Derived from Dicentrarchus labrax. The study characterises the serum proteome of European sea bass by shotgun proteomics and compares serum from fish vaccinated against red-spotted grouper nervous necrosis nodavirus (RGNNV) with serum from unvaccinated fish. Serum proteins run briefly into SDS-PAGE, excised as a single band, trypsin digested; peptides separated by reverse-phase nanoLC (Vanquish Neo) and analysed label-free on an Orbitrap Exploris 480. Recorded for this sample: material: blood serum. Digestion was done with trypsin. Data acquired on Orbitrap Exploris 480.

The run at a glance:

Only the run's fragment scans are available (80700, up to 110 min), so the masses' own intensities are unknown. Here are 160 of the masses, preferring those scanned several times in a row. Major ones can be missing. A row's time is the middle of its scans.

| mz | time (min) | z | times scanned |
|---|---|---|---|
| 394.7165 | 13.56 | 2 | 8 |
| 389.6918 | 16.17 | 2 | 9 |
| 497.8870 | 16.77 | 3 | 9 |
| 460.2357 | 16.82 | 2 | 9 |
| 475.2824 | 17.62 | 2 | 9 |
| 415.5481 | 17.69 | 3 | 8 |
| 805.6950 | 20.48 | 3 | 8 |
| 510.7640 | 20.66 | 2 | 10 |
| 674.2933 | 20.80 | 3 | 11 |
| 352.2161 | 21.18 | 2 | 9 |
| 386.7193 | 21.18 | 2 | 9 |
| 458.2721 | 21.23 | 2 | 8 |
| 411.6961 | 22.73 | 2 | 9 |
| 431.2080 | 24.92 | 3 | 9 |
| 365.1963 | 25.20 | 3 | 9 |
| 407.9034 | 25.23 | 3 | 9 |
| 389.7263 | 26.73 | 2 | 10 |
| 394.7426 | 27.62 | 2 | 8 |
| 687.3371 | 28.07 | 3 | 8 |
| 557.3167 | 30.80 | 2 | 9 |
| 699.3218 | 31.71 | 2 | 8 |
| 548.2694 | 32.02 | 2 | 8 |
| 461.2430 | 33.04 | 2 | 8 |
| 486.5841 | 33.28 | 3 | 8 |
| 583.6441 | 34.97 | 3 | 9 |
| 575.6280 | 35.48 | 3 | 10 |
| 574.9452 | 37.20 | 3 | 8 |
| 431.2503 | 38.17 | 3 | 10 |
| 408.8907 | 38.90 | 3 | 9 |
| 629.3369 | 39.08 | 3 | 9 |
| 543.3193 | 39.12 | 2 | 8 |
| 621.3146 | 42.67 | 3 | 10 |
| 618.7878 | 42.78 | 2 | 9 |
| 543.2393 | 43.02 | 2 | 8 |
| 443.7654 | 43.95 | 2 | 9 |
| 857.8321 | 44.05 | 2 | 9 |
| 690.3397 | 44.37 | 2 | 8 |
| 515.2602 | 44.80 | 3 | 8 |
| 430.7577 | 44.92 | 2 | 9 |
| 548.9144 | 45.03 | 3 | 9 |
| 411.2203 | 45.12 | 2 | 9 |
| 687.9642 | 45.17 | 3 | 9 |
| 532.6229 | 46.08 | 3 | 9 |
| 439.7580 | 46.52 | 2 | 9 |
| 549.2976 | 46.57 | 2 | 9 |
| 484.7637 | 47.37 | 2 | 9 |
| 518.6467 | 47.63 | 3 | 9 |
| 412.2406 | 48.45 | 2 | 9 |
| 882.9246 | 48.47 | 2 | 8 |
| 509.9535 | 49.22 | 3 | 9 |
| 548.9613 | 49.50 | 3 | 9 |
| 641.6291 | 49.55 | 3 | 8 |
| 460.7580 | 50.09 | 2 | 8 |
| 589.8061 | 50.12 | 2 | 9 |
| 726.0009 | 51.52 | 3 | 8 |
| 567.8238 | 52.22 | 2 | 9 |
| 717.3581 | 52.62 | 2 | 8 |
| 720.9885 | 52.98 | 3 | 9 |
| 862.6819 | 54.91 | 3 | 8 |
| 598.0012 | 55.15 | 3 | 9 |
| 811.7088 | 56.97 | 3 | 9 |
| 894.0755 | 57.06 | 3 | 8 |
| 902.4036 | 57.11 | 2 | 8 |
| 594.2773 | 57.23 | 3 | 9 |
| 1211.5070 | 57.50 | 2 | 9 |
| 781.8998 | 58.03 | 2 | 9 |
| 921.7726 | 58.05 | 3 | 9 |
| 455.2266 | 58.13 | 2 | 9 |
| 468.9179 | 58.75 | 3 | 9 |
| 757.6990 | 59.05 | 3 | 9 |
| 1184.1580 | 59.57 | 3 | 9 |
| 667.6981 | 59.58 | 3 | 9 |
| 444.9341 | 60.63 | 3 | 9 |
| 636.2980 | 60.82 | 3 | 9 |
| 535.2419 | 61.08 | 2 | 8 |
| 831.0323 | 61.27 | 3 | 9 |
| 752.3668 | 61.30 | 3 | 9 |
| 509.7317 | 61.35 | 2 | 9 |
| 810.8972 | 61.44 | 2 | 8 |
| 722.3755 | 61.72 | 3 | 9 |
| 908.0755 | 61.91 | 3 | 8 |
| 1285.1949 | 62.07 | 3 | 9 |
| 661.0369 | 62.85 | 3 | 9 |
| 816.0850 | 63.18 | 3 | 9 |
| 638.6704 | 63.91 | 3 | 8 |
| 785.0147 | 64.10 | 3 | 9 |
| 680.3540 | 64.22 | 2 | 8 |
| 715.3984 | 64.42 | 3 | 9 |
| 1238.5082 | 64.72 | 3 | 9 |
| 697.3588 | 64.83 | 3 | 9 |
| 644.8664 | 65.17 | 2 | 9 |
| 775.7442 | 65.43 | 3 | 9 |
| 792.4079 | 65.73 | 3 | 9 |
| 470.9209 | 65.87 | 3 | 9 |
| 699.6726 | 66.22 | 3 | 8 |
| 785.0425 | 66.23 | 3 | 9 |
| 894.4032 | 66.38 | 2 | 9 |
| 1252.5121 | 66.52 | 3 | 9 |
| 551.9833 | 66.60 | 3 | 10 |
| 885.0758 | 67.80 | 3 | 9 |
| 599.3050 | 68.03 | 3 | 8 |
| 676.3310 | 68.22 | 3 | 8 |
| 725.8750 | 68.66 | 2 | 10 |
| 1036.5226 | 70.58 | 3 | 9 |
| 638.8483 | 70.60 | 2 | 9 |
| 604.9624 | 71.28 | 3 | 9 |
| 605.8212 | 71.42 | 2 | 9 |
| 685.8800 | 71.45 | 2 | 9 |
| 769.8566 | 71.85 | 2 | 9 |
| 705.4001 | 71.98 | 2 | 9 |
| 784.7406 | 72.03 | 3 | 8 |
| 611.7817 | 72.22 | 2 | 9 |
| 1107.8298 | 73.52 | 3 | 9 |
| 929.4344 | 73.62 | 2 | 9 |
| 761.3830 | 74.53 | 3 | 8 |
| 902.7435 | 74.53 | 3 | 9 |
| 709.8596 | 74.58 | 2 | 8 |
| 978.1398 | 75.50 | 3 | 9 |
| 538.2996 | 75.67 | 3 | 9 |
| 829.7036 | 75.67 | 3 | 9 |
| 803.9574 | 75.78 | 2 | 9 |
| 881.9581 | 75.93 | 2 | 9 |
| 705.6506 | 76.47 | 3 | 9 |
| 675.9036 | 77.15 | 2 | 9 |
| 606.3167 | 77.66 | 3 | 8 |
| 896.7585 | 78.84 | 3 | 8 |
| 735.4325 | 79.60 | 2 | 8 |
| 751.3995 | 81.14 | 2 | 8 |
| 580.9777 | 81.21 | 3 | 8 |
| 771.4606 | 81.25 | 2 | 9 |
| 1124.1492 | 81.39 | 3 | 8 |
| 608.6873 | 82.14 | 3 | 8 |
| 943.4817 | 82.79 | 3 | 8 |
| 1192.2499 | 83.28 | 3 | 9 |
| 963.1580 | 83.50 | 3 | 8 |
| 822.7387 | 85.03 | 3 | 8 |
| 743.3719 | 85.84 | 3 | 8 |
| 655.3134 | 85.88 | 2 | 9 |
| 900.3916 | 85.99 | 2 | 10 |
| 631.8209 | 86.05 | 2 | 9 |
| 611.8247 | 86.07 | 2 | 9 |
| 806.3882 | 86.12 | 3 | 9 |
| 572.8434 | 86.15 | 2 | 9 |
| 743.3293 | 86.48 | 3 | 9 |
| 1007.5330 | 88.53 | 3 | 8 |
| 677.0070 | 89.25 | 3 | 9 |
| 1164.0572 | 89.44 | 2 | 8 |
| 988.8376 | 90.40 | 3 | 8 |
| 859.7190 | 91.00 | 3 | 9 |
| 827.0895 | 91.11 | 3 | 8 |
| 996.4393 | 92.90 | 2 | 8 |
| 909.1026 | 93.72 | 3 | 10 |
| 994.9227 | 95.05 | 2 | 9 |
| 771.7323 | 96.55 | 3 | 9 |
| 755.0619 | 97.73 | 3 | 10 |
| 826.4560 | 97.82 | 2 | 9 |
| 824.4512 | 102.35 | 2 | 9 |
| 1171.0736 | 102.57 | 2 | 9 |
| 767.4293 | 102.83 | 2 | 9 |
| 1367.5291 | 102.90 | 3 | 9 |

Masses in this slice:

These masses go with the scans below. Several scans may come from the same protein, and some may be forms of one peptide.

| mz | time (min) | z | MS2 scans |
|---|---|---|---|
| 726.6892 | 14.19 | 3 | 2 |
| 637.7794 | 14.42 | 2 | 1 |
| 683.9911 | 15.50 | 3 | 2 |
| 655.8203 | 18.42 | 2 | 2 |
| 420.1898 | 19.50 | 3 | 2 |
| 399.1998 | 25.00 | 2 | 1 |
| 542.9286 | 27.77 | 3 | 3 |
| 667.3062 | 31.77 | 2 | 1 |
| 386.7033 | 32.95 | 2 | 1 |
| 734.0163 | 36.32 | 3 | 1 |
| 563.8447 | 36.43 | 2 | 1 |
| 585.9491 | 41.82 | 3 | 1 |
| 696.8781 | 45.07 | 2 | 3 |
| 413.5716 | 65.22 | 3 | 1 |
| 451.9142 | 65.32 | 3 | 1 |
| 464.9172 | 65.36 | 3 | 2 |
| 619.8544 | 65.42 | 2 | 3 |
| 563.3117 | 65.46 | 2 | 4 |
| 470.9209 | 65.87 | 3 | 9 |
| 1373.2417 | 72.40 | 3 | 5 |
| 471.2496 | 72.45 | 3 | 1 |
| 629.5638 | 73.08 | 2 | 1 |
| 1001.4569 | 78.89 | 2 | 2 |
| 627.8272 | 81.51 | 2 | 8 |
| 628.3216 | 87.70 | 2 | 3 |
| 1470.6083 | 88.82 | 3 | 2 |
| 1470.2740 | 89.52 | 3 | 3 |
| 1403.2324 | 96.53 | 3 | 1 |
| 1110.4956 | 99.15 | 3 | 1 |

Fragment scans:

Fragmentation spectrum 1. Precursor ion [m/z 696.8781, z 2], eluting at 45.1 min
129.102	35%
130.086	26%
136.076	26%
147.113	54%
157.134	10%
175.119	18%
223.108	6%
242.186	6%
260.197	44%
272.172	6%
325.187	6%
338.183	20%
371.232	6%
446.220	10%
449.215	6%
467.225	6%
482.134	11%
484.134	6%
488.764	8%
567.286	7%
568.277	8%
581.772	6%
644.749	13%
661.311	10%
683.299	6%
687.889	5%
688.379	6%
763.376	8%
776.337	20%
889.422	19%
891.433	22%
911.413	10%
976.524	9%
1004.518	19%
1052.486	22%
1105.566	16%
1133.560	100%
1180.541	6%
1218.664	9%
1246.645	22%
Sequence: NELSRYQLELK
Confidence: 0.85
Protein: OFD1 centriole and centriolar satellite protein (A0A8C4P098)
Interpreted peaks: 147.113 (y1), 260.197 (y2), 763.376 (b6), 891.433 (b7), 446.220 (b7 2+), 1004.518 (b8), 1133.560 (b9), 567.286 (b9 2+), 1246.645 (b10), 129.102 (y1-H2O), 130.086 (y1-NH3), 242.186 (y2-H2O), 371.232 (y3-H2O), 976.524 (a8), 1105.566 (a9), 136.076 (immonium Y)
Looks chimeric with: LTQYIDSNGMPR, charge 2, m/z 697.84; its peaks: 175.119 (y1), 272.172 (y2), 661.311 (y6), 776.337 (y7), 889.422 (y8), 1052.486 (y9), 1180.541 (y10)

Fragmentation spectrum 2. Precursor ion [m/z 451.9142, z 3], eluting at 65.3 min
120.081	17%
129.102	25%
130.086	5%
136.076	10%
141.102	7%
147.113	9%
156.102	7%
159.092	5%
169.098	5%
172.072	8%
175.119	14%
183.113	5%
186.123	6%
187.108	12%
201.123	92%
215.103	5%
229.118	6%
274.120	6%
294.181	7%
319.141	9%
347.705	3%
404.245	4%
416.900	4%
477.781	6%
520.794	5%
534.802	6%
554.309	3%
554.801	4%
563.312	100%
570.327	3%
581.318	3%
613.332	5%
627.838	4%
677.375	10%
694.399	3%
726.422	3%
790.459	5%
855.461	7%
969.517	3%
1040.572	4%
Sequence: DIGNFLLSYRR
Confidence: 0.99
Protein: Saxitoxin and tetrodotoxin-binding protein 1 (A0A8C4IPC3)
Interpreted peaks: 175.119 (y1), 581.318 (y4), 694.399 (y5), 347.705 (y5 2+), 404.245 (y6 2+), 477.781 (y7 2+), 534.802 (y8 2+), 563.312 (y9 2+), 229.118 (b2), 677.375 (y5-NH3), 790.459 (y6-NH3), 554.309 (y9-H2O 2+), 554.801 (y9-NH3 2+), 201.123 (a2), 172.072 (internal-GN), 319.141 (internal-GNF), 120.081 (immonium F), 136.076 (immonium Y)

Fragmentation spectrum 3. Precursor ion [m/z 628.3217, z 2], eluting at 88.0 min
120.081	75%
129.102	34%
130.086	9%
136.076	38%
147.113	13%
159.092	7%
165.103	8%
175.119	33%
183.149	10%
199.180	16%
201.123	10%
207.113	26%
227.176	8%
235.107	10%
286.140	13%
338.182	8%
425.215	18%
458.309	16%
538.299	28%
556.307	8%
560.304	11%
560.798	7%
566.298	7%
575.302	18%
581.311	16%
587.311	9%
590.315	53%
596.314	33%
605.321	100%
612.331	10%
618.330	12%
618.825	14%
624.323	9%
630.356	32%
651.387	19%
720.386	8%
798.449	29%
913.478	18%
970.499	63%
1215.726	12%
Sequence: GDIGN[Deamidated]FLLSYR
Confidence: 0.99
Protein: Saxitoxin and tetrodotoxin-binding protein 1 (A0A8C4IPC3)
Interpreted peaks: 175.119 (y1), 338.182 (y2), 425.215 (y3), 538.299 (y4), 651.387 (y5), 798.449 (y6), 913.478 (y7), 970.499 (y8), 286.140 (b3), 120.081 (immonium F), 136.076 (immonium Y)

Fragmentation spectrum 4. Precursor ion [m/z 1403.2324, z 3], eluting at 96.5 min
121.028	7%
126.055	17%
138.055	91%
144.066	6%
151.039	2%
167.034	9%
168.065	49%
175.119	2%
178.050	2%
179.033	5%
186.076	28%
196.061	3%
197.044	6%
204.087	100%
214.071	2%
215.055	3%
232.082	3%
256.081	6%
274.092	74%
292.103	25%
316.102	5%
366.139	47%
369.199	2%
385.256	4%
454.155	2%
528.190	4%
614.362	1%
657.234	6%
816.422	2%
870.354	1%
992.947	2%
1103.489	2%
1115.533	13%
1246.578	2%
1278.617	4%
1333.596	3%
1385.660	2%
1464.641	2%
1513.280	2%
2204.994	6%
Sequence: unassigned

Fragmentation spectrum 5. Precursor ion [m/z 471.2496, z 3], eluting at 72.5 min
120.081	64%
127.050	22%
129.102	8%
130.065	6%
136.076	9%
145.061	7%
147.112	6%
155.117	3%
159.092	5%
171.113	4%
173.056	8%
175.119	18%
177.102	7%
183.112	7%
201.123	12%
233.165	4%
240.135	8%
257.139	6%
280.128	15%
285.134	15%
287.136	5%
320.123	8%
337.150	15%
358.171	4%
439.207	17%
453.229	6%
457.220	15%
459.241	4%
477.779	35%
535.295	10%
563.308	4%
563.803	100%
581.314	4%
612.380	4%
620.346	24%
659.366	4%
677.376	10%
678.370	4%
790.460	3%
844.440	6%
Relative to scan 2, the neutral mass is about 58.01 Da heavier. Recurring here: scan 2's y1, y4 and y7 2+. Moved by the same mass, divided by the ion's charge: scan 2's y8 2+ to 563.803 (y9 2+ here).
Sequence: GDIGN[Deamidated]FLLSYRR
Confidence: 0.99
Protein: Saxitoxin and tetrodotoxin-binding protein 1 (A0A8C4IPC3)
Interpreted peaks: 175.119 (y1), 581.314 (y4), 477.779 (y7 2+), 535.295 (y8 2+), 563.803 (y9 2+), 620.346 (y10 2+), 173.056 (b2), 563.308 (y4-H2O), 677.376 (y5-NH3), 790.460 (y6-NH3), 145.061 (a2), 171.113 (internal-IG), 183.112 (internal-LS-H2O), 201.123 (internal-LS), 320.123 (internal-GN[Deamidated]F), 120.081 (immonium F), 136.076 (immonium Y)

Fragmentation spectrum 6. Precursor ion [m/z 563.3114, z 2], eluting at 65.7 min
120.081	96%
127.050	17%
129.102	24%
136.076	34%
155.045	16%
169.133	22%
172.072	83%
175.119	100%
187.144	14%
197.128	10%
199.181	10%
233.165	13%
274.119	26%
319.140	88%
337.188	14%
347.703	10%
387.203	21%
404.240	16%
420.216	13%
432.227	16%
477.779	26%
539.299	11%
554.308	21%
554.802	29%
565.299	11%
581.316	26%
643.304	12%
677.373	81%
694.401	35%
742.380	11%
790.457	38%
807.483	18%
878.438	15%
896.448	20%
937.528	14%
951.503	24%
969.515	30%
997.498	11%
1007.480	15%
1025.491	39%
Relative to scan 2, this peptide measures about 228.11 Da lighter. Shared peaks include that scan's y1, y4, y5, y5 2+ and y7 2+.
Sequence: GNFLLSYRR
Confidence: 0.99
Protein: Saxitoxin and tetrodotoxin-binding protein 1 (A0A8C4IPC3)
Interpreted peaks: 175.119 (y1), 581.316 (y4), 694.401 (y5), 347.703 (y5 2+), 807.483 (y6), 477.779 (y7 2+), 172.072 (b2), 319.140 (b3), 432.227 (b4), 951.503 (b8), 677.373 (y5-NH3), 790.457 (y6-NH3), 937.528 (y7-NH3), 155.045 (b2-NH3), 554.308 (precursor-H2O 2+), 554.802 (precursor-NH3 2+), 120.081 (immonium F), 136.076 (immonium Y)

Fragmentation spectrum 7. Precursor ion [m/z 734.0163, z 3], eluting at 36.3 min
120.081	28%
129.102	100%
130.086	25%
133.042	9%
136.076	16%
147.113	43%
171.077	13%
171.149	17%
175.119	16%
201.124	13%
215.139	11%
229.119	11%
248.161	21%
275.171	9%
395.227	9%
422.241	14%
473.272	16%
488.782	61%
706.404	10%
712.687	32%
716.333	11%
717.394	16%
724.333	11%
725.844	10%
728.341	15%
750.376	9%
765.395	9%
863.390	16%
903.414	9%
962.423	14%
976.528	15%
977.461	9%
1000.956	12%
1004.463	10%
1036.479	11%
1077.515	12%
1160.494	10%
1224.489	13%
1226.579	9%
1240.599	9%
Sequence: KAEGNFEADM[Oxidation]NNRPLTFTK with an M+1 precursor
Confidence: 0.80
Protein: C-type lectin domain-containing protein (A0A8C4DMR5), if the peptide is right
Interpreted peaks: 147.113 (y1), 248.161 (y2), 395.227 (y3), 488.782 (y8 2+), 962.423 (b9), 129.102 (y1-H2O), 130.086 (y1-NH3), 120.081 (immonium F)

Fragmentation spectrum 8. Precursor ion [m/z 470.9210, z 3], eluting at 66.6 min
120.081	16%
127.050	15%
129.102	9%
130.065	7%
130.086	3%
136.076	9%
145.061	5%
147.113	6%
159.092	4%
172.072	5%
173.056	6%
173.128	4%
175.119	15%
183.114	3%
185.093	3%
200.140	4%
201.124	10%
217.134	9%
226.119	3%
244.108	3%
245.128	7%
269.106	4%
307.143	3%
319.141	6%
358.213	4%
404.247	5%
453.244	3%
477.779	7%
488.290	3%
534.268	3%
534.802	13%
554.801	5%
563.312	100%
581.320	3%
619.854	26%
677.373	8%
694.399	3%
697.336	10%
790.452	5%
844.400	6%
Relative to scan 5, the neutral mass is about 0.99 Da lighter. The peaks in common include scan 5's b2, y1, y4 and y7 2+. Moved by the same mass, divided by the ion's charge: that scan's y8 2+ to 534.802, y9 2+ to 563.312, y10 2+ to 619.854.
Sequence: GDIGNFLLSYRR
Confidence: 0.99
Protein: Saxitoxin and tetrodotoxin-binding protein 1 (A0A8C4IPC3)
Interpreted peaks: 175.119 (y1), 581.320 (y4), 694.399 (y5), 404.247 (y6 2+), 477.779 (y7 2+), 534.802 (y8 2+), 563.312 (y9 2+), 619.854 (y10 2+), 677.373 (y11 2+), 173.056 (b2), 790.452 (y6-NH3), 554.801 (y9-NH3 2+), 145.061 (a2), 172.072 (internal-GN), 173.128 (internal-LS-CO), 183.114 (internal-LS-H2O), 201.124 (internal-LS), 319.141 (internal-GNF), 488.290 (internal-NFLL), 120.081 (immonium F), 136.076 (immonium Y)

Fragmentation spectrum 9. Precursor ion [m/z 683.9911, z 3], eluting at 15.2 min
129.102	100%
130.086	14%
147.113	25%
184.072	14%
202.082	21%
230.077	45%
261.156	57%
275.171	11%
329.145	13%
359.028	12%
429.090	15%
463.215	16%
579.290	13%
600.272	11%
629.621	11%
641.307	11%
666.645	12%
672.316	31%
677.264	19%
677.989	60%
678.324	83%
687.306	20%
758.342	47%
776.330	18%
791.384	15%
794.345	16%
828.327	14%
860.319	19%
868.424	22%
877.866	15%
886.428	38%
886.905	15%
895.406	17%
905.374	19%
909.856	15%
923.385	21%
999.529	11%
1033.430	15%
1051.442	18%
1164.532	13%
Sequence: EGQHQDVEQLKASHSDNK
Confidence: 0.99
Protein: Saxitoxin and tetrodotoxin-binding protein 1 (A0A8C4IPC3)
Interpreted peaks: 147.113 (y1), 261.156 (y2), 463.215 (y4), 600.272 (y5), 687.306 (y6), 758.342 (y7), 886.428 (y8), 999.529 (y9), 868.424 (y15 2+), 794.345 (b7), 923.385 (b8), 1051.442 (b9), 1164.532 (b10), 895.406 (b16 2+), 129.102 (y1-H2O), 130.086 (y1-NH3), 791.384 (y14-NH3 2+), 677.264 (b6-H2O), 776.330 (b7-H2O), 905.374 (b8-H2O), 1033.430 (b9-H2O), 886.905 (b16-NH3 2+), 677.989 (precursor-H2O 3+), 678.324 (precursor-NH3 3+), 202.082 (internal-DN-CO), 230.077 (internal-DN)

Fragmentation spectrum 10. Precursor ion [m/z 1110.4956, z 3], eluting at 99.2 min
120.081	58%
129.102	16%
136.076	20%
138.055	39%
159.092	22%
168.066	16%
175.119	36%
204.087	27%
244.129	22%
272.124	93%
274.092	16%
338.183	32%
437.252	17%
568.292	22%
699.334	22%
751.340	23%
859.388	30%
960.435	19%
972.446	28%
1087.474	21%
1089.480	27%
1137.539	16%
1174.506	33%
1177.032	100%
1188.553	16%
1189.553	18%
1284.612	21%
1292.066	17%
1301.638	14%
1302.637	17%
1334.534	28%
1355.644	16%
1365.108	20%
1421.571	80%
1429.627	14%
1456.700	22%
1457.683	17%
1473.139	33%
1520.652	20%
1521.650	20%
Sequence: DGVLSEFNDPGRVEFFVSC[Carbamidomethyl]SDC[Carbamidomethyl]LMMVYR
Confidence: 0.99
Protein: Saxitoxin and tetrodotoxin-binding protein 1 (A0A8C4IPC3)
Interpreted peaks: 175.119 (y1), 338.183 (y2), 437.252 (y3), 568.292 (y4), 699.334 (y5), 972.446 (y7), 1087.474 (y8), 1174.506 (y9), 1334.534 (y10), 1421.571 (y11), 1520.652 (y12), 1177.032 (y19 2+), 1365.108 (y22 2+), 1429.627 (y23 2+), 1473.139 (y24 2+), 272.124 (b3), 244.129 (a3), 120.081 (immonium F), 136.076 (immonium Y), 1521.650 (y12 iso1)

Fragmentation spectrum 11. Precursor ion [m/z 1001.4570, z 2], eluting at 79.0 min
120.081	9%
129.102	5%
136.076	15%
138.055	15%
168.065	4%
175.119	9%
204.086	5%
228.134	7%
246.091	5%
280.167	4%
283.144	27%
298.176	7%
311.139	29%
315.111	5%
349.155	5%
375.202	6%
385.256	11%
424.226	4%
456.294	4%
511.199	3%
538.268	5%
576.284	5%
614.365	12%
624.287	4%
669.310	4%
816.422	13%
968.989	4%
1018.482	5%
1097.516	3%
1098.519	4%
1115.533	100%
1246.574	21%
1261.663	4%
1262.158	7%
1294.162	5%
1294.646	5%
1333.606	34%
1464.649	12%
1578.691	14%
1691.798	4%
Sequence: YFINMSMPSDSDSAAPLR
Confidence: 0.99
Protein: Saxitoxin and tetrodotoxin-binding protein 1 (A0A8C4IPC3)
Interpreted peaks: 175.119 (y1), 385.256 (y3), 456.294 (y4), 614.365 (y6), 816.422 (y8), 1018.482 (y10), 1115.533 (y11), 1246.574 (y12), 1333.606 (y13), 1464.649 (y14), 1578.691 (y15), 311.139 (b2), 424.226 (b3), 538.268 (b4), 669.310 (b5), 1097.516 (y11-H2O), 283.144 (a2), 228.134 (internal-IN), 246.091 (internal-NM), 375.202 (internal-FIN), 120.081 (immonium F), 136.076 (immonium Y), 1098.519 (y11-H2O iso1)

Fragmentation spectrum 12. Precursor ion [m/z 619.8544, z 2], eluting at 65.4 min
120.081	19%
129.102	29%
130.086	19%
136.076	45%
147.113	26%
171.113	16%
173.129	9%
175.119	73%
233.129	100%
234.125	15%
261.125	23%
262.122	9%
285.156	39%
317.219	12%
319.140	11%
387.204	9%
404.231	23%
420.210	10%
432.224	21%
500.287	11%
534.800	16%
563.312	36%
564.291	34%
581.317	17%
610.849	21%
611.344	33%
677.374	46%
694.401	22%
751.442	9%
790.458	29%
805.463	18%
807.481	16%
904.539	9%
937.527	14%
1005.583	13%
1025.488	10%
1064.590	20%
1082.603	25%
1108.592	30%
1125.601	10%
Against scan 6, the neutral mass is about 113.09 Da heavier. The peaks in common include that scan's y1, y4, y5 and y6. Shifted by that mass: that scan's b2 to 285.156 (b3 here), b3 to 432.224 (b4 here), b8 to 1064.590 (b9 here).
Sequence: IGNFLLSYRR
Confidence: 0.99
Protein: Saxitoxin and tetrodotoxin-binding protein 1 (A0A8C4IPC3)
Interpreted peaks: 175.119 (y1), 581.317 (y4), 694.401 (y5), 807.481 (y6), 534.800 (y8 2+), 563.312 (y9 2+), 171.113 (b2), 285.156 (b3), 432.224 (b4), 1064.590 (b9), 564.291 (y4-NH3), 677.374 (y5-NH3), 790.458 (y6-NH3), 937.527 (y7-NH3), 1108.592 (y9-NH3), 404.231 (a4), 610.849 (precursor-H2O 2+), 611.344 (precursor-NH3 2+), 319.140 (internal-GNF), 120.081 (immonium F), 136.076 (immonium Y)

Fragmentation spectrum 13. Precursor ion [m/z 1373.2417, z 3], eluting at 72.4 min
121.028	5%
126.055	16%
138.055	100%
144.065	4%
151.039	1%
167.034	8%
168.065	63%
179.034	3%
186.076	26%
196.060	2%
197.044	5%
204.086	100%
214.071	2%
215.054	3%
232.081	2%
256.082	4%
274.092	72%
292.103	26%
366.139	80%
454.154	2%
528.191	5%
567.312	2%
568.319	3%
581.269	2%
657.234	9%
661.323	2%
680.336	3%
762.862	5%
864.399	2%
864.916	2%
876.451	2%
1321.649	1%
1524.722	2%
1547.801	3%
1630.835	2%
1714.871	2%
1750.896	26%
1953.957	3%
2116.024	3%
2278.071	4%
Sequence: LLPDN[Glycan:HexNAc5Hex6NeuAc2]TTIVYNER
Confidence: 0.90
Protein: Saxitoxin and tetrodotoxin-binding protein 1 (A0A8C4IPC3)
Interpreted peaks: 581.269 (y4), 680.336 (y5), 1321.649 (y11), 661.323 (y11 2+), 876.451 (y7-H2O), 138.055 (HexNAc fragment oxonium), 144.065 (HexNAc fragment oxonium), 168.065 (HexNAc-2H2O oxonium), 186.076 (HexNAc-H2O oxonium), 204.086 (HexNAc oxonium), 274.092 (NeuAc-H2O oxonium), 292.103 (NeuAc oxonium), 366.139 (HexHexNAc oxonium), 528.191 (Hex2HexNAc oxonium), 657.234 (HexHexNAcNeuAc oxonium), 1547.801 (Y0), 1750.896 (Y1), 1953.957 (Y2), 2116.024 (Y3), 2278.071 (Y4)

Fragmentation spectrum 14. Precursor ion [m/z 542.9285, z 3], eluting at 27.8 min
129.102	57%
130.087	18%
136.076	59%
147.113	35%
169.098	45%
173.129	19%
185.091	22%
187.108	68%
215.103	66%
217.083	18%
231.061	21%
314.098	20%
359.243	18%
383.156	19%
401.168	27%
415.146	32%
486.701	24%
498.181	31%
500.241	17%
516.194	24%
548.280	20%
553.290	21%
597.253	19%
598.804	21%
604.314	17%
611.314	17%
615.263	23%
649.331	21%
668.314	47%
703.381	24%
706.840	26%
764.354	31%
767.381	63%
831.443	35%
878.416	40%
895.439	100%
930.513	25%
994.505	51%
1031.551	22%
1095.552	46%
Sequence: unidentified

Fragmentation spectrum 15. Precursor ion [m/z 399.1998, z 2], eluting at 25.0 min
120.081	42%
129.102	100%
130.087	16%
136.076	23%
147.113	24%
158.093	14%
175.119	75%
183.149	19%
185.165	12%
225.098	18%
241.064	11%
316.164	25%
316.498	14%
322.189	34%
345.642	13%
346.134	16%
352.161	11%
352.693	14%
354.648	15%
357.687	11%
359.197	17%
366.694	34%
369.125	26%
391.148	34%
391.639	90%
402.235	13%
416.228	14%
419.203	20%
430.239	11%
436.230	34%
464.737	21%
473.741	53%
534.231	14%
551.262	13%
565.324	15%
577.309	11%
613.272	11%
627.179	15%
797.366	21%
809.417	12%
Sequence: unassigned

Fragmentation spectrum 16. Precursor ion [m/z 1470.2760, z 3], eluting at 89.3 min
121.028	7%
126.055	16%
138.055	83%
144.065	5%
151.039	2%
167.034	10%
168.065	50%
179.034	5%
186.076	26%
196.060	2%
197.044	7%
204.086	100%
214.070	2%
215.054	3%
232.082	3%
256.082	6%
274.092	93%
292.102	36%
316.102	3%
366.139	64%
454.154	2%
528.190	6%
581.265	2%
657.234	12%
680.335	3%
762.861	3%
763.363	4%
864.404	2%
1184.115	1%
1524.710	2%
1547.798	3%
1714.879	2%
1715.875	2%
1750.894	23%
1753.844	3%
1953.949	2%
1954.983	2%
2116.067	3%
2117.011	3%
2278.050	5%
Sequence: no confident match

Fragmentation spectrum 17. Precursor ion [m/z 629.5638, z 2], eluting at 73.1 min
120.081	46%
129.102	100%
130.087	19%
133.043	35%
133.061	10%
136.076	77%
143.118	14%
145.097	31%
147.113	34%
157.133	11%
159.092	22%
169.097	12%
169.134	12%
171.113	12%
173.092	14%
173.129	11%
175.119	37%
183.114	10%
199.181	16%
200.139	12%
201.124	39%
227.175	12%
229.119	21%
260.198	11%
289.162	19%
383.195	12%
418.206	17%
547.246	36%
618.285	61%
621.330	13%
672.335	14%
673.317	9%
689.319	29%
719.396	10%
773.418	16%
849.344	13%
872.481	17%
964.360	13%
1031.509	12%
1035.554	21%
Sequence: none found

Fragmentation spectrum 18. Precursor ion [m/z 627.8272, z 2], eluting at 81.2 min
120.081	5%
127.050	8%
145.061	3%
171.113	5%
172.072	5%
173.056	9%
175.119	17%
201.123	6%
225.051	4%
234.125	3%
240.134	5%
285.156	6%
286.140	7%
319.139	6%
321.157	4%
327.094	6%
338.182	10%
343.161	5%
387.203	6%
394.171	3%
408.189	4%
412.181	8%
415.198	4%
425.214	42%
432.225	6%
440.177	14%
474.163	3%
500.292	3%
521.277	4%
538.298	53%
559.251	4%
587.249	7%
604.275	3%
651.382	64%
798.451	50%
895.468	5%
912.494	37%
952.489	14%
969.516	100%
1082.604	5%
Against scan 3, the neutral mass is about 0.99 Da lighter. Shared peaks include scan 3's b3, y1, y2, y3, y4, y5 and y6. Shifted by that mass: that scan's y7 to 912.494, y8 to 969.516.
Sequence: GDIGNFLLSYR
Confidence: 0.99
Protein: Saxitoxin and tetrodotoxin-binding protein 1 (A0A8C4IPC3)
Interpreted peaks: 175.119 (y1), 338.182 (y2), 425.214 (y3), 538.298 (y4), 651.382 (y5), 798.451 (y6), 912.494 (y7), 969.516 (y8), 1082.604 (y9), 173.056 (b2), 286.140 (b3), 343.161 (b4), 604.275 (b6), 321.157 (y2-NH3), 408.189 (y3-NH3), 521.277 (y4-NH3), 895.468 (y7-NH3), 952.489 (y8-NH3), 440.177 (b5-NH3), 587.249 (b6-NH3), 145.061 (a2), 171.113 (internal-IG), 172.072 (internal-GN), 201.123 (internal-LS), 285.156 (internal-IGN), 319.139 (internal-GNF), 432.225 (internal-IGNF), 120.081 (immonium F)

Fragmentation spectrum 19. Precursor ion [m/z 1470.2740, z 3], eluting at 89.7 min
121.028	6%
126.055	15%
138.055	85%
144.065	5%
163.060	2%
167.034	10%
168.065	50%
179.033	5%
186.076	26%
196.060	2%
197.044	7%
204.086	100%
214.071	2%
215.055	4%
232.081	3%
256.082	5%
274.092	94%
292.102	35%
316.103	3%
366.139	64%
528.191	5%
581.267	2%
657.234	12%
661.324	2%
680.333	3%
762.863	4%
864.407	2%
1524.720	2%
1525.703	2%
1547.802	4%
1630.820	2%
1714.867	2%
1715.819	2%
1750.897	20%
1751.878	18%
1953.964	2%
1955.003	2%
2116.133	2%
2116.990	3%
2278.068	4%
Sequence: LLPDN[Glycan:HexNAc5Hex6NeuAc3]TTIVYNER
Confidence: 0.90
Protein: Saxitoxin and tetrodotoxin-binding protein 1 (A0A8C4IPC3)
Interpreted peaks: 581.267 (y4), 680.333 (y5), 661.324 (y11 2+), 138.055 (HexNAc fragment oxonium), 144.065 (HexNAc fragment oxonium), 168.065 (HexNAc-2H2O oxonium), 186.076 (HexNAc-H2O oxonium), 204.086 (HexNAc oxonium), 274.092 (NeuAc-H2O oxonium), 292.102 (NeuAc oxonium), 366.139 (HexHexNAc oxonium), 528.191 (Hex2HexNAc oxonium), 657.234 (HexHexNAcNeuAc oxonium), 1547.802 (Y0), 1750.897 (Y1), 1953.964 (Y2), 2278.068 (Y4)

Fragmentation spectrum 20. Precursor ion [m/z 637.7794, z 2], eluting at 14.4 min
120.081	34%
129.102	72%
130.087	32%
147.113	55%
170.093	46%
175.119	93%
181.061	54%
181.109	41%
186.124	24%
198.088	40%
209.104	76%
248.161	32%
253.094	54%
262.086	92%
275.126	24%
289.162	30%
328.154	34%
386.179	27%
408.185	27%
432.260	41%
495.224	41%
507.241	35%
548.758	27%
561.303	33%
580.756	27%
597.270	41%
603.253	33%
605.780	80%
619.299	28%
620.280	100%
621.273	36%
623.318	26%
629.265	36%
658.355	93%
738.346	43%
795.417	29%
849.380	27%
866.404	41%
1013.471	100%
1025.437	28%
Sequence: NM[Oxidation]FQDKSC[Carbamidomethyl]TK
Confidence: 0.99
Protein: Saxitoxin and tetrodotoxin-binding protein 1 (A0A8C4IPC3)
Interpreted peaks: 147.113 (y1), 248.161 (y2), 495.224 (y4), 623.318 (y5), 738.346 (y6), 866.404 (y7), 1013.471 (y8), 507.241 (y8 2+), 580.756 (y9 2+), 262.086 (b2), 129.102 (y1-H2O), 130.087 (y1-NH3), 849.380 (y7-NH3), 548.758 (y9-CH4SO 2+), 198.088 (b2-CH4SO), 605.780 (precursor-CH4SO 2+), 629.265 (precursor-NH3 2+), 120.081 (immonium F)

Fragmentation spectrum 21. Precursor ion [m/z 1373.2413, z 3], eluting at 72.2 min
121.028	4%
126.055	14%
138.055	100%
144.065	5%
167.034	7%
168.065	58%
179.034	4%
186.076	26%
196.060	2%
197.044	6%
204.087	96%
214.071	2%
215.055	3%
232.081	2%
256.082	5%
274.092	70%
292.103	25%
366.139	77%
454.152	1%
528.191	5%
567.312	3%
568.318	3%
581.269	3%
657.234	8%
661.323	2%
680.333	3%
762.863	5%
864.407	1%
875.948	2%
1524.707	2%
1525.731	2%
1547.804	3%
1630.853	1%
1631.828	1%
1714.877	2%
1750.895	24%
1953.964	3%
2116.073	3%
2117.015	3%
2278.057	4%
Sequence: LLPDN[Glycan:HexNAc5Hex6NeuAc2]TTIVYNER
Confidence: 0.90
Protein: Saxitoxin and tetrodotoxin-binding protein 1 (A0A8C4IPC3)
Interpreted peaks: 581.269 (y4), 680.333 (y5), 661.323 (y11 2+), 138.055 (HexNAc fragment oxonium), 144.065 (HexNAc fragment oxonium), 168.065 (HexNAc-2H2O oxonium), 186.076 (HexNAc-H2O oxonium), 204.087 (HexNAc oxonium), 274.092 (NeuAc-H2O oxonium), 292.103 (NeuAc oxonium), 366.139 (HexHexNAc oxonium), 528.191 (Hex2HexNAc oxonium), 657.234 (HexHexNAcNeuAc oxonium), 875.948 (Y1 2+), 1547.804 (Y0), 1750.895 (Y1), 1953.964 (Y2), 2278.057 (Y4)

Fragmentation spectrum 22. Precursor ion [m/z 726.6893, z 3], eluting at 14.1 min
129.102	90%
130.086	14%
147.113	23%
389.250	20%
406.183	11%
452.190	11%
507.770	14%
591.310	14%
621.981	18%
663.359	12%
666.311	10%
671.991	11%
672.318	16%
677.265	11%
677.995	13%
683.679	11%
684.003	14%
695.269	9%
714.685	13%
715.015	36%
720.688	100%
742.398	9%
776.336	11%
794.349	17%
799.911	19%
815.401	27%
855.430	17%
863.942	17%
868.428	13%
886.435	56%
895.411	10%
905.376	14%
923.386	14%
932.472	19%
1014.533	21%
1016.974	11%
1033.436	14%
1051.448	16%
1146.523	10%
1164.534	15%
Against scan 9, the neutral mass is about 128.09 Da heavier. Shared peaks include that scan's b7, b8, b9, b10, b16 2+ and y1. Moved by the same mass: scan 9's y2 to 389.250 (y3 here), y4 to 591.310 (y5 here), y6 to 815.401 (y7 here), y7 to 886.435 (y8 here), y8 to 1014.533 (y9 here).
Sequence: EGQHQDVEQLKASHSDNKK
Confidence: 0.99
Protein: Saxitoxin and tetrodotoxin-binding protein 1 (A0A8C4IPC3)
Interpreted peaks: 147.113 (y1), 389.250 (y3), 591.310 (y5), 815.401 (y7), 886.435 (y8), 1014.533 (y9), 507.770 (y9 2+), 742.398 (y13 2+), 799.911 (y14 2+), 863.942 (y15 2+), 932.472 (y16 2+), 621.981 (y16 3+), 683.679 (y18 3+), 452.190 (b4), 695.269 (b6), 794.349 (b7), 923.386 (b8), 1051.448 (b9), 1164.534 (b10), 895.411 (b16 2+), 129.102 (y1-H2O), 130.086 (y1-NH3), 868.428 (y8-H2O), 855.430 (y15-NH3 2+), 677.265 (b6-H2O), 776.336 (b7-H2O), 905.376 (b8-H2O), 1033.436 (b9-H2O), 1146.523 (b10-H2O), 720.688 (precursor-H2O 3+)

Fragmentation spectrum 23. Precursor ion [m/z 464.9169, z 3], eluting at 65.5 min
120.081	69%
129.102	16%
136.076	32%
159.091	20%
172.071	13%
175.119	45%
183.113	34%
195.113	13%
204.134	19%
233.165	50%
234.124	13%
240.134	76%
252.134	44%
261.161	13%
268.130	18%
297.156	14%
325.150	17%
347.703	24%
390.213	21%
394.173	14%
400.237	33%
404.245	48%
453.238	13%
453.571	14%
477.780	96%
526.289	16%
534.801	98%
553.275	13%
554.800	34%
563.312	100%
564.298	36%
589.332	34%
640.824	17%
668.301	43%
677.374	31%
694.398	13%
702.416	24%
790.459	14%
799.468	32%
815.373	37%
Against scan 8, this peptide measures about 18.01 Da lighter. Recurring here: scan 8's y1, y5, y6 2+, y7 2+, y8 2+ and y9 2+.
Sequence: GD[Dehydrated]IGNFLLSYRR
Confidence: 0.85
Protein: Saxitoxin and tetrodotoxin-binding protein 1 (A0A8C4IPC3)
Interpreted peaks: 175.119 (y1), 694.398 (y5), 347.703 (y5 2+), 404.245 (y6 2+), 477.780 (y7 2+), 534.801 (y8 2+), 563.312 (y9 2+), 268.130 (b3), 325.150 (b4), 677.374 (y5-NH3), 790.459 (y6-NH3), 526.289 (y8-NH3 2+), 554.800 (y9-NH3 2+), 240.134 (a3), 297.156 (a4), 172.071 (internal-GN), 233.165 (internal-FL-CO), 261.161 (internal-FL), 120.081 (immonium F), 136.076 (immonium Y)

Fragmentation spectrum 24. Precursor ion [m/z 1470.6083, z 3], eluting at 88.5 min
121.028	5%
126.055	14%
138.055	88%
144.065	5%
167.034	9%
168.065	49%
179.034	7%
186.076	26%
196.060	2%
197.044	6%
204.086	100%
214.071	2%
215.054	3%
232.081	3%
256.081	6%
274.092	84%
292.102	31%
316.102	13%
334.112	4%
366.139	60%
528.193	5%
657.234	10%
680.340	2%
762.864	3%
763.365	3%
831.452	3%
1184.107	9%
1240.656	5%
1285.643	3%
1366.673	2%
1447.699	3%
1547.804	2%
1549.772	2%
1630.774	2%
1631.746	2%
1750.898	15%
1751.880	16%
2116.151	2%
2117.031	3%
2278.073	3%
Sequence: unassigned

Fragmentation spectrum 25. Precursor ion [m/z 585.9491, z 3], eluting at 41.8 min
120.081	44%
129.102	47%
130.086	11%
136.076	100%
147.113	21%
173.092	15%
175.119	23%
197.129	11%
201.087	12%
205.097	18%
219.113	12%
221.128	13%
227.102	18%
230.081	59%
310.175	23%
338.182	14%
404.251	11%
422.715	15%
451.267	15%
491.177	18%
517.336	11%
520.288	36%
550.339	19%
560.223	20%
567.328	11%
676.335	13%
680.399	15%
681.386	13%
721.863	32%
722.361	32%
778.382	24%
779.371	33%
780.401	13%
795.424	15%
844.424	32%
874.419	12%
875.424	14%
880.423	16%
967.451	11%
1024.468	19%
Sequence: AEISRDDSNSMVYLR
Confidence: 0.90
Protein: Ig-like domain-containing protein (A0A8P4JX73)
Interpreted peaks: 175.119 (y1), 451.267 (y3), 550.339 (y4), 681.386 (y5), 778.382 (y13 2+), 201.087 (b2), 173.092 (a2), 136.076 (immonium Y)
Looks chimeric with: FGSTGSDPTFR, charge 2, m/z 586.27; its peaks: 205.097 (b2), 520.288 (y4), 779.371 (y7), 880.423 (y8), 967.451 (y9), 1024.468 (y10)

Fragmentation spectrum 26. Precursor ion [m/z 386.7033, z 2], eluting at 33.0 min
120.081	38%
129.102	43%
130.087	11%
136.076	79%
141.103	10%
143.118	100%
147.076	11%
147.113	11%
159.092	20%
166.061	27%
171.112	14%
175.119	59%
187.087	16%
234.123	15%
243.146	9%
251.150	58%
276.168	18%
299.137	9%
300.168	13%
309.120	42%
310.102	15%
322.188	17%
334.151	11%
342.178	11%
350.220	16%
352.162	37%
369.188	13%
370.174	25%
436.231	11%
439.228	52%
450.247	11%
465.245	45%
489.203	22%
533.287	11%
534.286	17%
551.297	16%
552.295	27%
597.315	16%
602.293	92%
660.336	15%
Sequence: no peptide assigned

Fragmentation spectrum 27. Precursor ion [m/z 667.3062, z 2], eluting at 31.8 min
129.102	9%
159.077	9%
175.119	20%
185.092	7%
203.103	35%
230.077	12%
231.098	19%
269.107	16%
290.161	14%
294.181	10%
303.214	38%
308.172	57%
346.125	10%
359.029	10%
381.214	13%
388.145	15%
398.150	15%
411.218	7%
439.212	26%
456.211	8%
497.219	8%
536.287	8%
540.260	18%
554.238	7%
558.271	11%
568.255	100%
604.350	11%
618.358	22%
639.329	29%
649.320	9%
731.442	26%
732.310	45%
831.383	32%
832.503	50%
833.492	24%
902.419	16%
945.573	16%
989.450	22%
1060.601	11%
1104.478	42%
Sequence: SMPSDSDSAAPLR
Confidence: 0.50
Other candidates: SMQRFHQEDR (0.10)
Protein: Saxitoxin and tetrodotoxin-binding protein 1 (A0A8C4IPC3), if the peptide is right
Interpreted peaks under the best match: 175.119 (y1), 558.271 (y11 2+)

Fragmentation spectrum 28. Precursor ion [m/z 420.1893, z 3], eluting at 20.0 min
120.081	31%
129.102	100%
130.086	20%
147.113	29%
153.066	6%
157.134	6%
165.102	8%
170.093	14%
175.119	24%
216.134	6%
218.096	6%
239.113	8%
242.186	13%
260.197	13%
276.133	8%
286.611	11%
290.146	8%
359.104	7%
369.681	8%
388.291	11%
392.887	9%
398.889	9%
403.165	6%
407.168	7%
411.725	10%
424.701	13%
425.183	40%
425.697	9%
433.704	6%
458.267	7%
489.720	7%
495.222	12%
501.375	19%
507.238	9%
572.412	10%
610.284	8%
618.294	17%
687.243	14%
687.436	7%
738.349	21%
Compared with scan 20, this peptide measures about 16.00 Da lighter. The peaks in common include that scan's y1, y4, y6 and y8 2+.
Sequence: NMFQDKSC[Carbamidomethyl]TK
Confidence: 0.99
Protein: Saxitoxin and tetrodotoxin-binding protein 1 (A0A8C4IPC3)
Interpreted peaks: 147.113 (y1), 495.222 (y4), 738.349 (y6), 369.681 (y6 2+), 433.704 (y7 2+), 507.238 (y8 2+), 129.102 (y1-H2O), 130.086 (y1-NH3), 239.113 (y4-H2O 2+), 424.701 (y7-H2O 2+), 218.096 (a2), 120.081 (immonium F)

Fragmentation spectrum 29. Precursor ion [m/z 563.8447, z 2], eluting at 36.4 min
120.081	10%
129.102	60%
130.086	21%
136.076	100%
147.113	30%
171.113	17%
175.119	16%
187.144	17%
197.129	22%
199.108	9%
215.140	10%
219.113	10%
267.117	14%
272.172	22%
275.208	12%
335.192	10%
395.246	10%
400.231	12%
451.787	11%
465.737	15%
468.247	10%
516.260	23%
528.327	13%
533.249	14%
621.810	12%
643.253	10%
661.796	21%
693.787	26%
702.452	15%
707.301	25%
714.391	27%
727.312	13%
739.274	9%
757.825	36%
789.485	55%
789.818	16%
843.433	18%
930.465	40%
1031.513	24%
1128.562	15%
Sequence: no peptide assigned

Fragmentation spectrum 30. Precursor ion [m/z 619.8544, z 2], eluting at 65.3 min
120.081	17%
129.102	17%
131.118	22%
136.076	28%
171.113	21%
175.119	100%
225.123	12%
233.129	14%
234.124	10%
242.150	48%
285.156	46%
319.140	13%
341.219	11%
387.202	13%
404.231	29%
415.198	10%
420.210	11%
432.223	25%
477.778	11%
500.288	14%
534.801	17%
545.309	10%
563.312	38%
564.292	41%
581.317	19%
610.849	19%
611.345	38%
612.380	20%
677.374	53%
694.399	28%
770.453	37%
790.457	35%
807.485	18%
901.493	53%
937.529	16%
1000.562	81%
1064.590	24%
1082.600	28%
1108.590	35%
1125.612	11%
Same precursor as scan 12 and at about the same time. Recurring here: that scan's b4, b9, y1, y4, y5, y6, y8 2+ and y9 2+.
Sequence: IGNFLLSYRR
Confidence: 0.99
Protein: Saxitoxin and tetrodotoxin-binding protein 1 (A0A8C4IPC3)
Interpreted peaks: 175.119 (y1), 581.317 (y4), 694.399 (y5), 807.485 (y6), 477.778 (y7 2+), 534.801 (y8 2+), 1125.612 (y9), 563.312 (y9 2+), 171.113 (b2), 285.156 (b3), 432.223 (b4), 545.309 (b5), 1064.590 (b9), 564.292 (y4-NH3), 677.374 (y5-NH3), 790.457 (y6-NH3), 937.529 (y7-NH3), 1108.590 (y9-NH3), 415.198 (b4-NH3), 404.231 (a4), 610.849 (precursor-H2O 2+), 611.345 (precursor-NH3 2+), 319.140 (internal-GNF), 120.081 (immonium F), 136.076 (immonium Y)

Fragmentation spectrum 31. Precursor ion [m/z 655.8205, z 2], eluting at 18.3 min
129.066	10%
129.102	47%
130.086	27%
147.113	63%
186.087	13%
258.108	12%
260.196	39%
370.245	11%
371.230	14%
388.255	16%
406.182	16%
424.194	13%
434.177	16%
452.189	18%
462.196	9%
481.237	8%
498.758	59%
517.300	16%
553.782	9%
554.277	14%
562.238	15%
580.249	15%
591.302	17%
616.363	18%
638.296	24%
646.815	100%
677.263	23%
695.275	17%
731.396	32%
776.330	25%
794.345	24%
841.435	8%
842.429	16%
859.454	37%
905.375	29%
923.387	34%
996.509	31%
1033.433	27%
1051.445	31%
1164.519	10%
Relative to scan 9, the neutral mass is about 739.33 Da lighter. The peaks in common include scan 9's b7, b8, b9, b10 and y1. Moved by the same mass, divided by the ion's charge: that scan's y9 to 260.196 (y2 here), y15 2+ to 498.758 (y8 2+ here).
Sequence: EGQHQDVEQLK
Confidence: 0.99
Protein: Saxitoxin and tetrodotoxin-binding protein 1 (A0A8C4IPC3)
Interpreted peaks: 147.113 (y1), 260.196 (y2), 388.255 (y3), 517.300 (y4), 616.363 (y5), 731.396 (y6), 859.454 (y7), 996.509 (y8), 498.758 (y8 2+), 591.302 (y10 2+), 452.189 (b4), 580.249 (b5), 695.275 (b6), 794.345 (b7), 923.387 (b8), 462.196 (b8 2+), 1051.445 (b9), 1164.519 (b10), 129.102 (y1-H2O), 130.086 (y1-NH3), 370.245 (y3-H2O), 371.230 (y3-NH3), 841.435 (y7-H2O), 842.429 (y7-NH3), 553.782 (y9-H2O 2+), 554.277 (y9-NH3 2+), 434.177 (b4-H2O), 562.238 (b5-H2O), 677.263 (b6-H2O), 776.330 (b7-H2O), 905.375 (b8-H2O), 1033.433 (b9-H2O), 424.194 (a4), 646.815 (precursor-H2O 2+), 186.087 (internal-GQ), 258.108 (internal-EQ)

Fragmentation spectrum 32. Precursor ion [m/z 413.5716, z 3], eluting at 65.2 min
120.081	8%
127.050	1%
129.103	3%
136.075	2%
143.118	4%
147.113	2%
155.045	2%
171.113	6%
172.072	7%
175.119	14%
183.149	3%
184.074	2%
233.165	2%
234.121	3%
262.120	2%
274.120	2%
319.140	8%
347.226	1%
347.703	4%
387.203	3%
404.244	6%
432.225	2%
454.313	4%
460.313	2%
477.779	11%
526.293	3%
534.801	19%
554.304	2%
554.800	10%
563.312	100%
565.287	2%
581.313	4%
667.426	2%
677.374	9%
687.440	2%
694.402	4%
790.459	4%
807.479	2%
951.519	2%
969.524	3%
Same neutral mass as scan 12, at another charge and at about the same time. Recurring here: that scan's b2, b4, y1, y4, y5, y6, y8 2+ and y9 2+.
Sequence: IGNFLLSYRR
Confidence: 0.99
Protein: Saxitoxin and tetrodotoxin-binding protein 1 (A0A8C4IPC3)
Interpreted peaks: 175.119 (y1), 581.313 (y4), 694.402 (y5), 347.703 (y5 2+), 807.479 (y6), 404.244 (y6 2+), 477.779 (y7 2+), 534.801 (y8 2+), 563.312 (y9 2+), 171.113 (b2), 432.225 (b4), 677.374 (y5-NH3), 790.459 (y6-NH3), 526.293 (y8-NH3 2+), 554.304 (y9-H2O 2+), 554.800 (y9-NH3 2+), 143.118 (a2), 172.072 (internal-GN), 262.120 (internal-NF), 319.140 (internal-GNF), 120.081 (immonium F), 136.075 (immonium Y)

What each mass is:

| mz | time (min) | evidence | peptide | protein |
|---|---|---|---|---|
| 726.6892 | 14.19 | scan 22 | EGQHQDVEQLKASHSDNKK | Saxitoxin and tetrodotoxin-binding protein 1 (A0A8C4IPC3) |
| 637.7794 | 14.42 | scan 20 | NM[Oxidation]FQDKSC[Carbamidomethyl]TK | Saxitoxin and tetrodotoxin-binding protein 1 (A0A8C4IPC3) |
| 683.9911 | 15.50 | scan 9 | EGQHQDVEQLKASHSDNK | Saxitoxin and tetrodotoxin-binding protein 1 (A0A8C4IPC3) |
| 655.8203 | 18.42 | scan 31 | EGQHQDVEQLK | Saxitoxin and tetrodotoxin-binding protein 1 (A0A8C4IPC3) |
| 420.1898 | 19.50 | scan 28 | NMFQDKSC[Carbamidomethyl]TK | Saxitoxin and tetrodotoxin-binding protein 1 (A0A8C4IPC3) |
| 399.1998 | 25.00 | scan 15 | unlabelled | - |
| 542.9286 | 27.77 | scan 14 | unlabelled | - |
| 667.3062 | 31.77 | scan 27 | SMPSDSDSAAPLR (uncertain) | Saxitoxin and tetrodotoxin-binding protein 1 (A0A8C4IPC3), if the peptide is right |
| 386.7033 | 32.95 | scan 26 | unlabelled | - |
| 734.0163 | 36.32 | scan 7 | KAEGNFEADM[Oxidation]NNRPLTFTK with an M+1 precursor (uncertain) | C-type lectin domain-containing protein (A0A8C4DMR5), if the peptide is right |
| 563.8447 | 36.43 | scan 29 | unlabelled | - |
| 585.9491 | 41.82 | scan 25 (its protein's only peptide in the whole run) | AEISRDDSNSMVYLR | Ig-like domain-containing protein (A0A8P4JX73) (rests on one peptide) |
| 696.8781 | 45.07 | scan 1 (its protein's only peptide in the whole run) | NELSRYQLELK | OFD1 centriole and centriolar satellite protein (A0A8C4P098) (rests on one peptide) |
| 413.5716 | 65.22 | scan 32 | IGNFLLSYRR | Saxitoxin and tetrodotoxin-binding protein 1 (A0A8C4IPC3) |
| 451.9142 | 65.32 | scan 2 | DIGNFLLSYRR | Saxitoxin and tetrodotoxin-binding protein 1 (A0A8C4IPC3) |
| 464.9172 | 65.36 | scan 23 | GD[Dehydrated]IGNFLLSYRR | Saxitoxin and tetrodotoxin-binding protein 1 (A0A8C4IPC3) |
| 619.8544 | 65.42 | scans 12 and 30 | IGNFLLSYRR | Saxitoxin and tetrodotoxin-binding protein 1 (A0A8C4IPC3) |
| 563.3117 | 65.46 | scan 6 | GNFLLSYRR | Saxitoxin and tetrodotoxin-binding protein 1 (A0A8C4IPC3) |
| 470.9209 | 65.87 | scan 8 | GDIGNFLLSYRR | Saxitoxin and tetrodotoxin-binding protein 1 (A0A8C4IPC3) |
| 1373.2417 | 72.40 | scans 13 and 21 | LLPDN[Glycan:HexNAc5Hex6NeuAc2]TTIVYNER | Saxitoxin and tetrodotoxin-binding protein 1 (A0A8C4IPC3) |
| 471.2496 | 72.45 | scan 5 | GDIGN[Deamidated]FLLSYRR | Saxitoxin and tetrodotoxin-binding protein 1 (A0A8C4IPC3) |
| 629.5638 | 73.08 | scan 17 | unlabelled | - |
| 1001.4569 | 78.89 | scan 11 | YFINMSMPSDSDSAAPLR | Saxitoxin and tetrodotoxin-binding protein 1 (A0A8C4IPC3) |
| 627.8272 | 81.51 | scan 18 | GDIGNFLLSYR | Saxitoxin and tetrodotoxin-binding protein 1 (A0A8C4IPC3) |
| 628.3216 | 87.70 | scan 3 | GDIGN[Deamidated]FLLSYR | Saxitoxin and tetrodotoxin-binding protein 1 (A0A8C4IPC3) |
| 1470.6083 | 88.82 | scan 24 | unlabelled | - |
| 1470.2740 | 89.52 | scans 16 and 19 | LLPDN[Glycan:HexNAc5Hex6NeuAc3]TTIVYNER | Saxitoxin and tetrodotoxin-binding protein 1 (A0A8C4IPC3) |
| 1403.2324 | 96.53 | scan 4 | unlabelled | - |
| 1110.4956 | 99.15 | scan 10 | DGVLSEFNDPGRVEFFVSC[Carbamidomethyl]SDC[Carbamidomethyl]LMMVYR | Saxitoxin and tetrodotoxin-binding protein 1 (A0A8C4IPC3) |

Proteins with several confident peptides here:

- Scans 2, 3, 5, 6, 8, 9, 10, 11, 12, 13, 18, 19, 20, 21, 22, 23, 28, 30, 31 and 32: 12 peptides of Saxitoxin and tetrodotoxin-binding protein 1 (A0A8C4IPC3). These scans cover residues 66-106 and 114-172 of its 212 residues. Scan 27 may belong here too.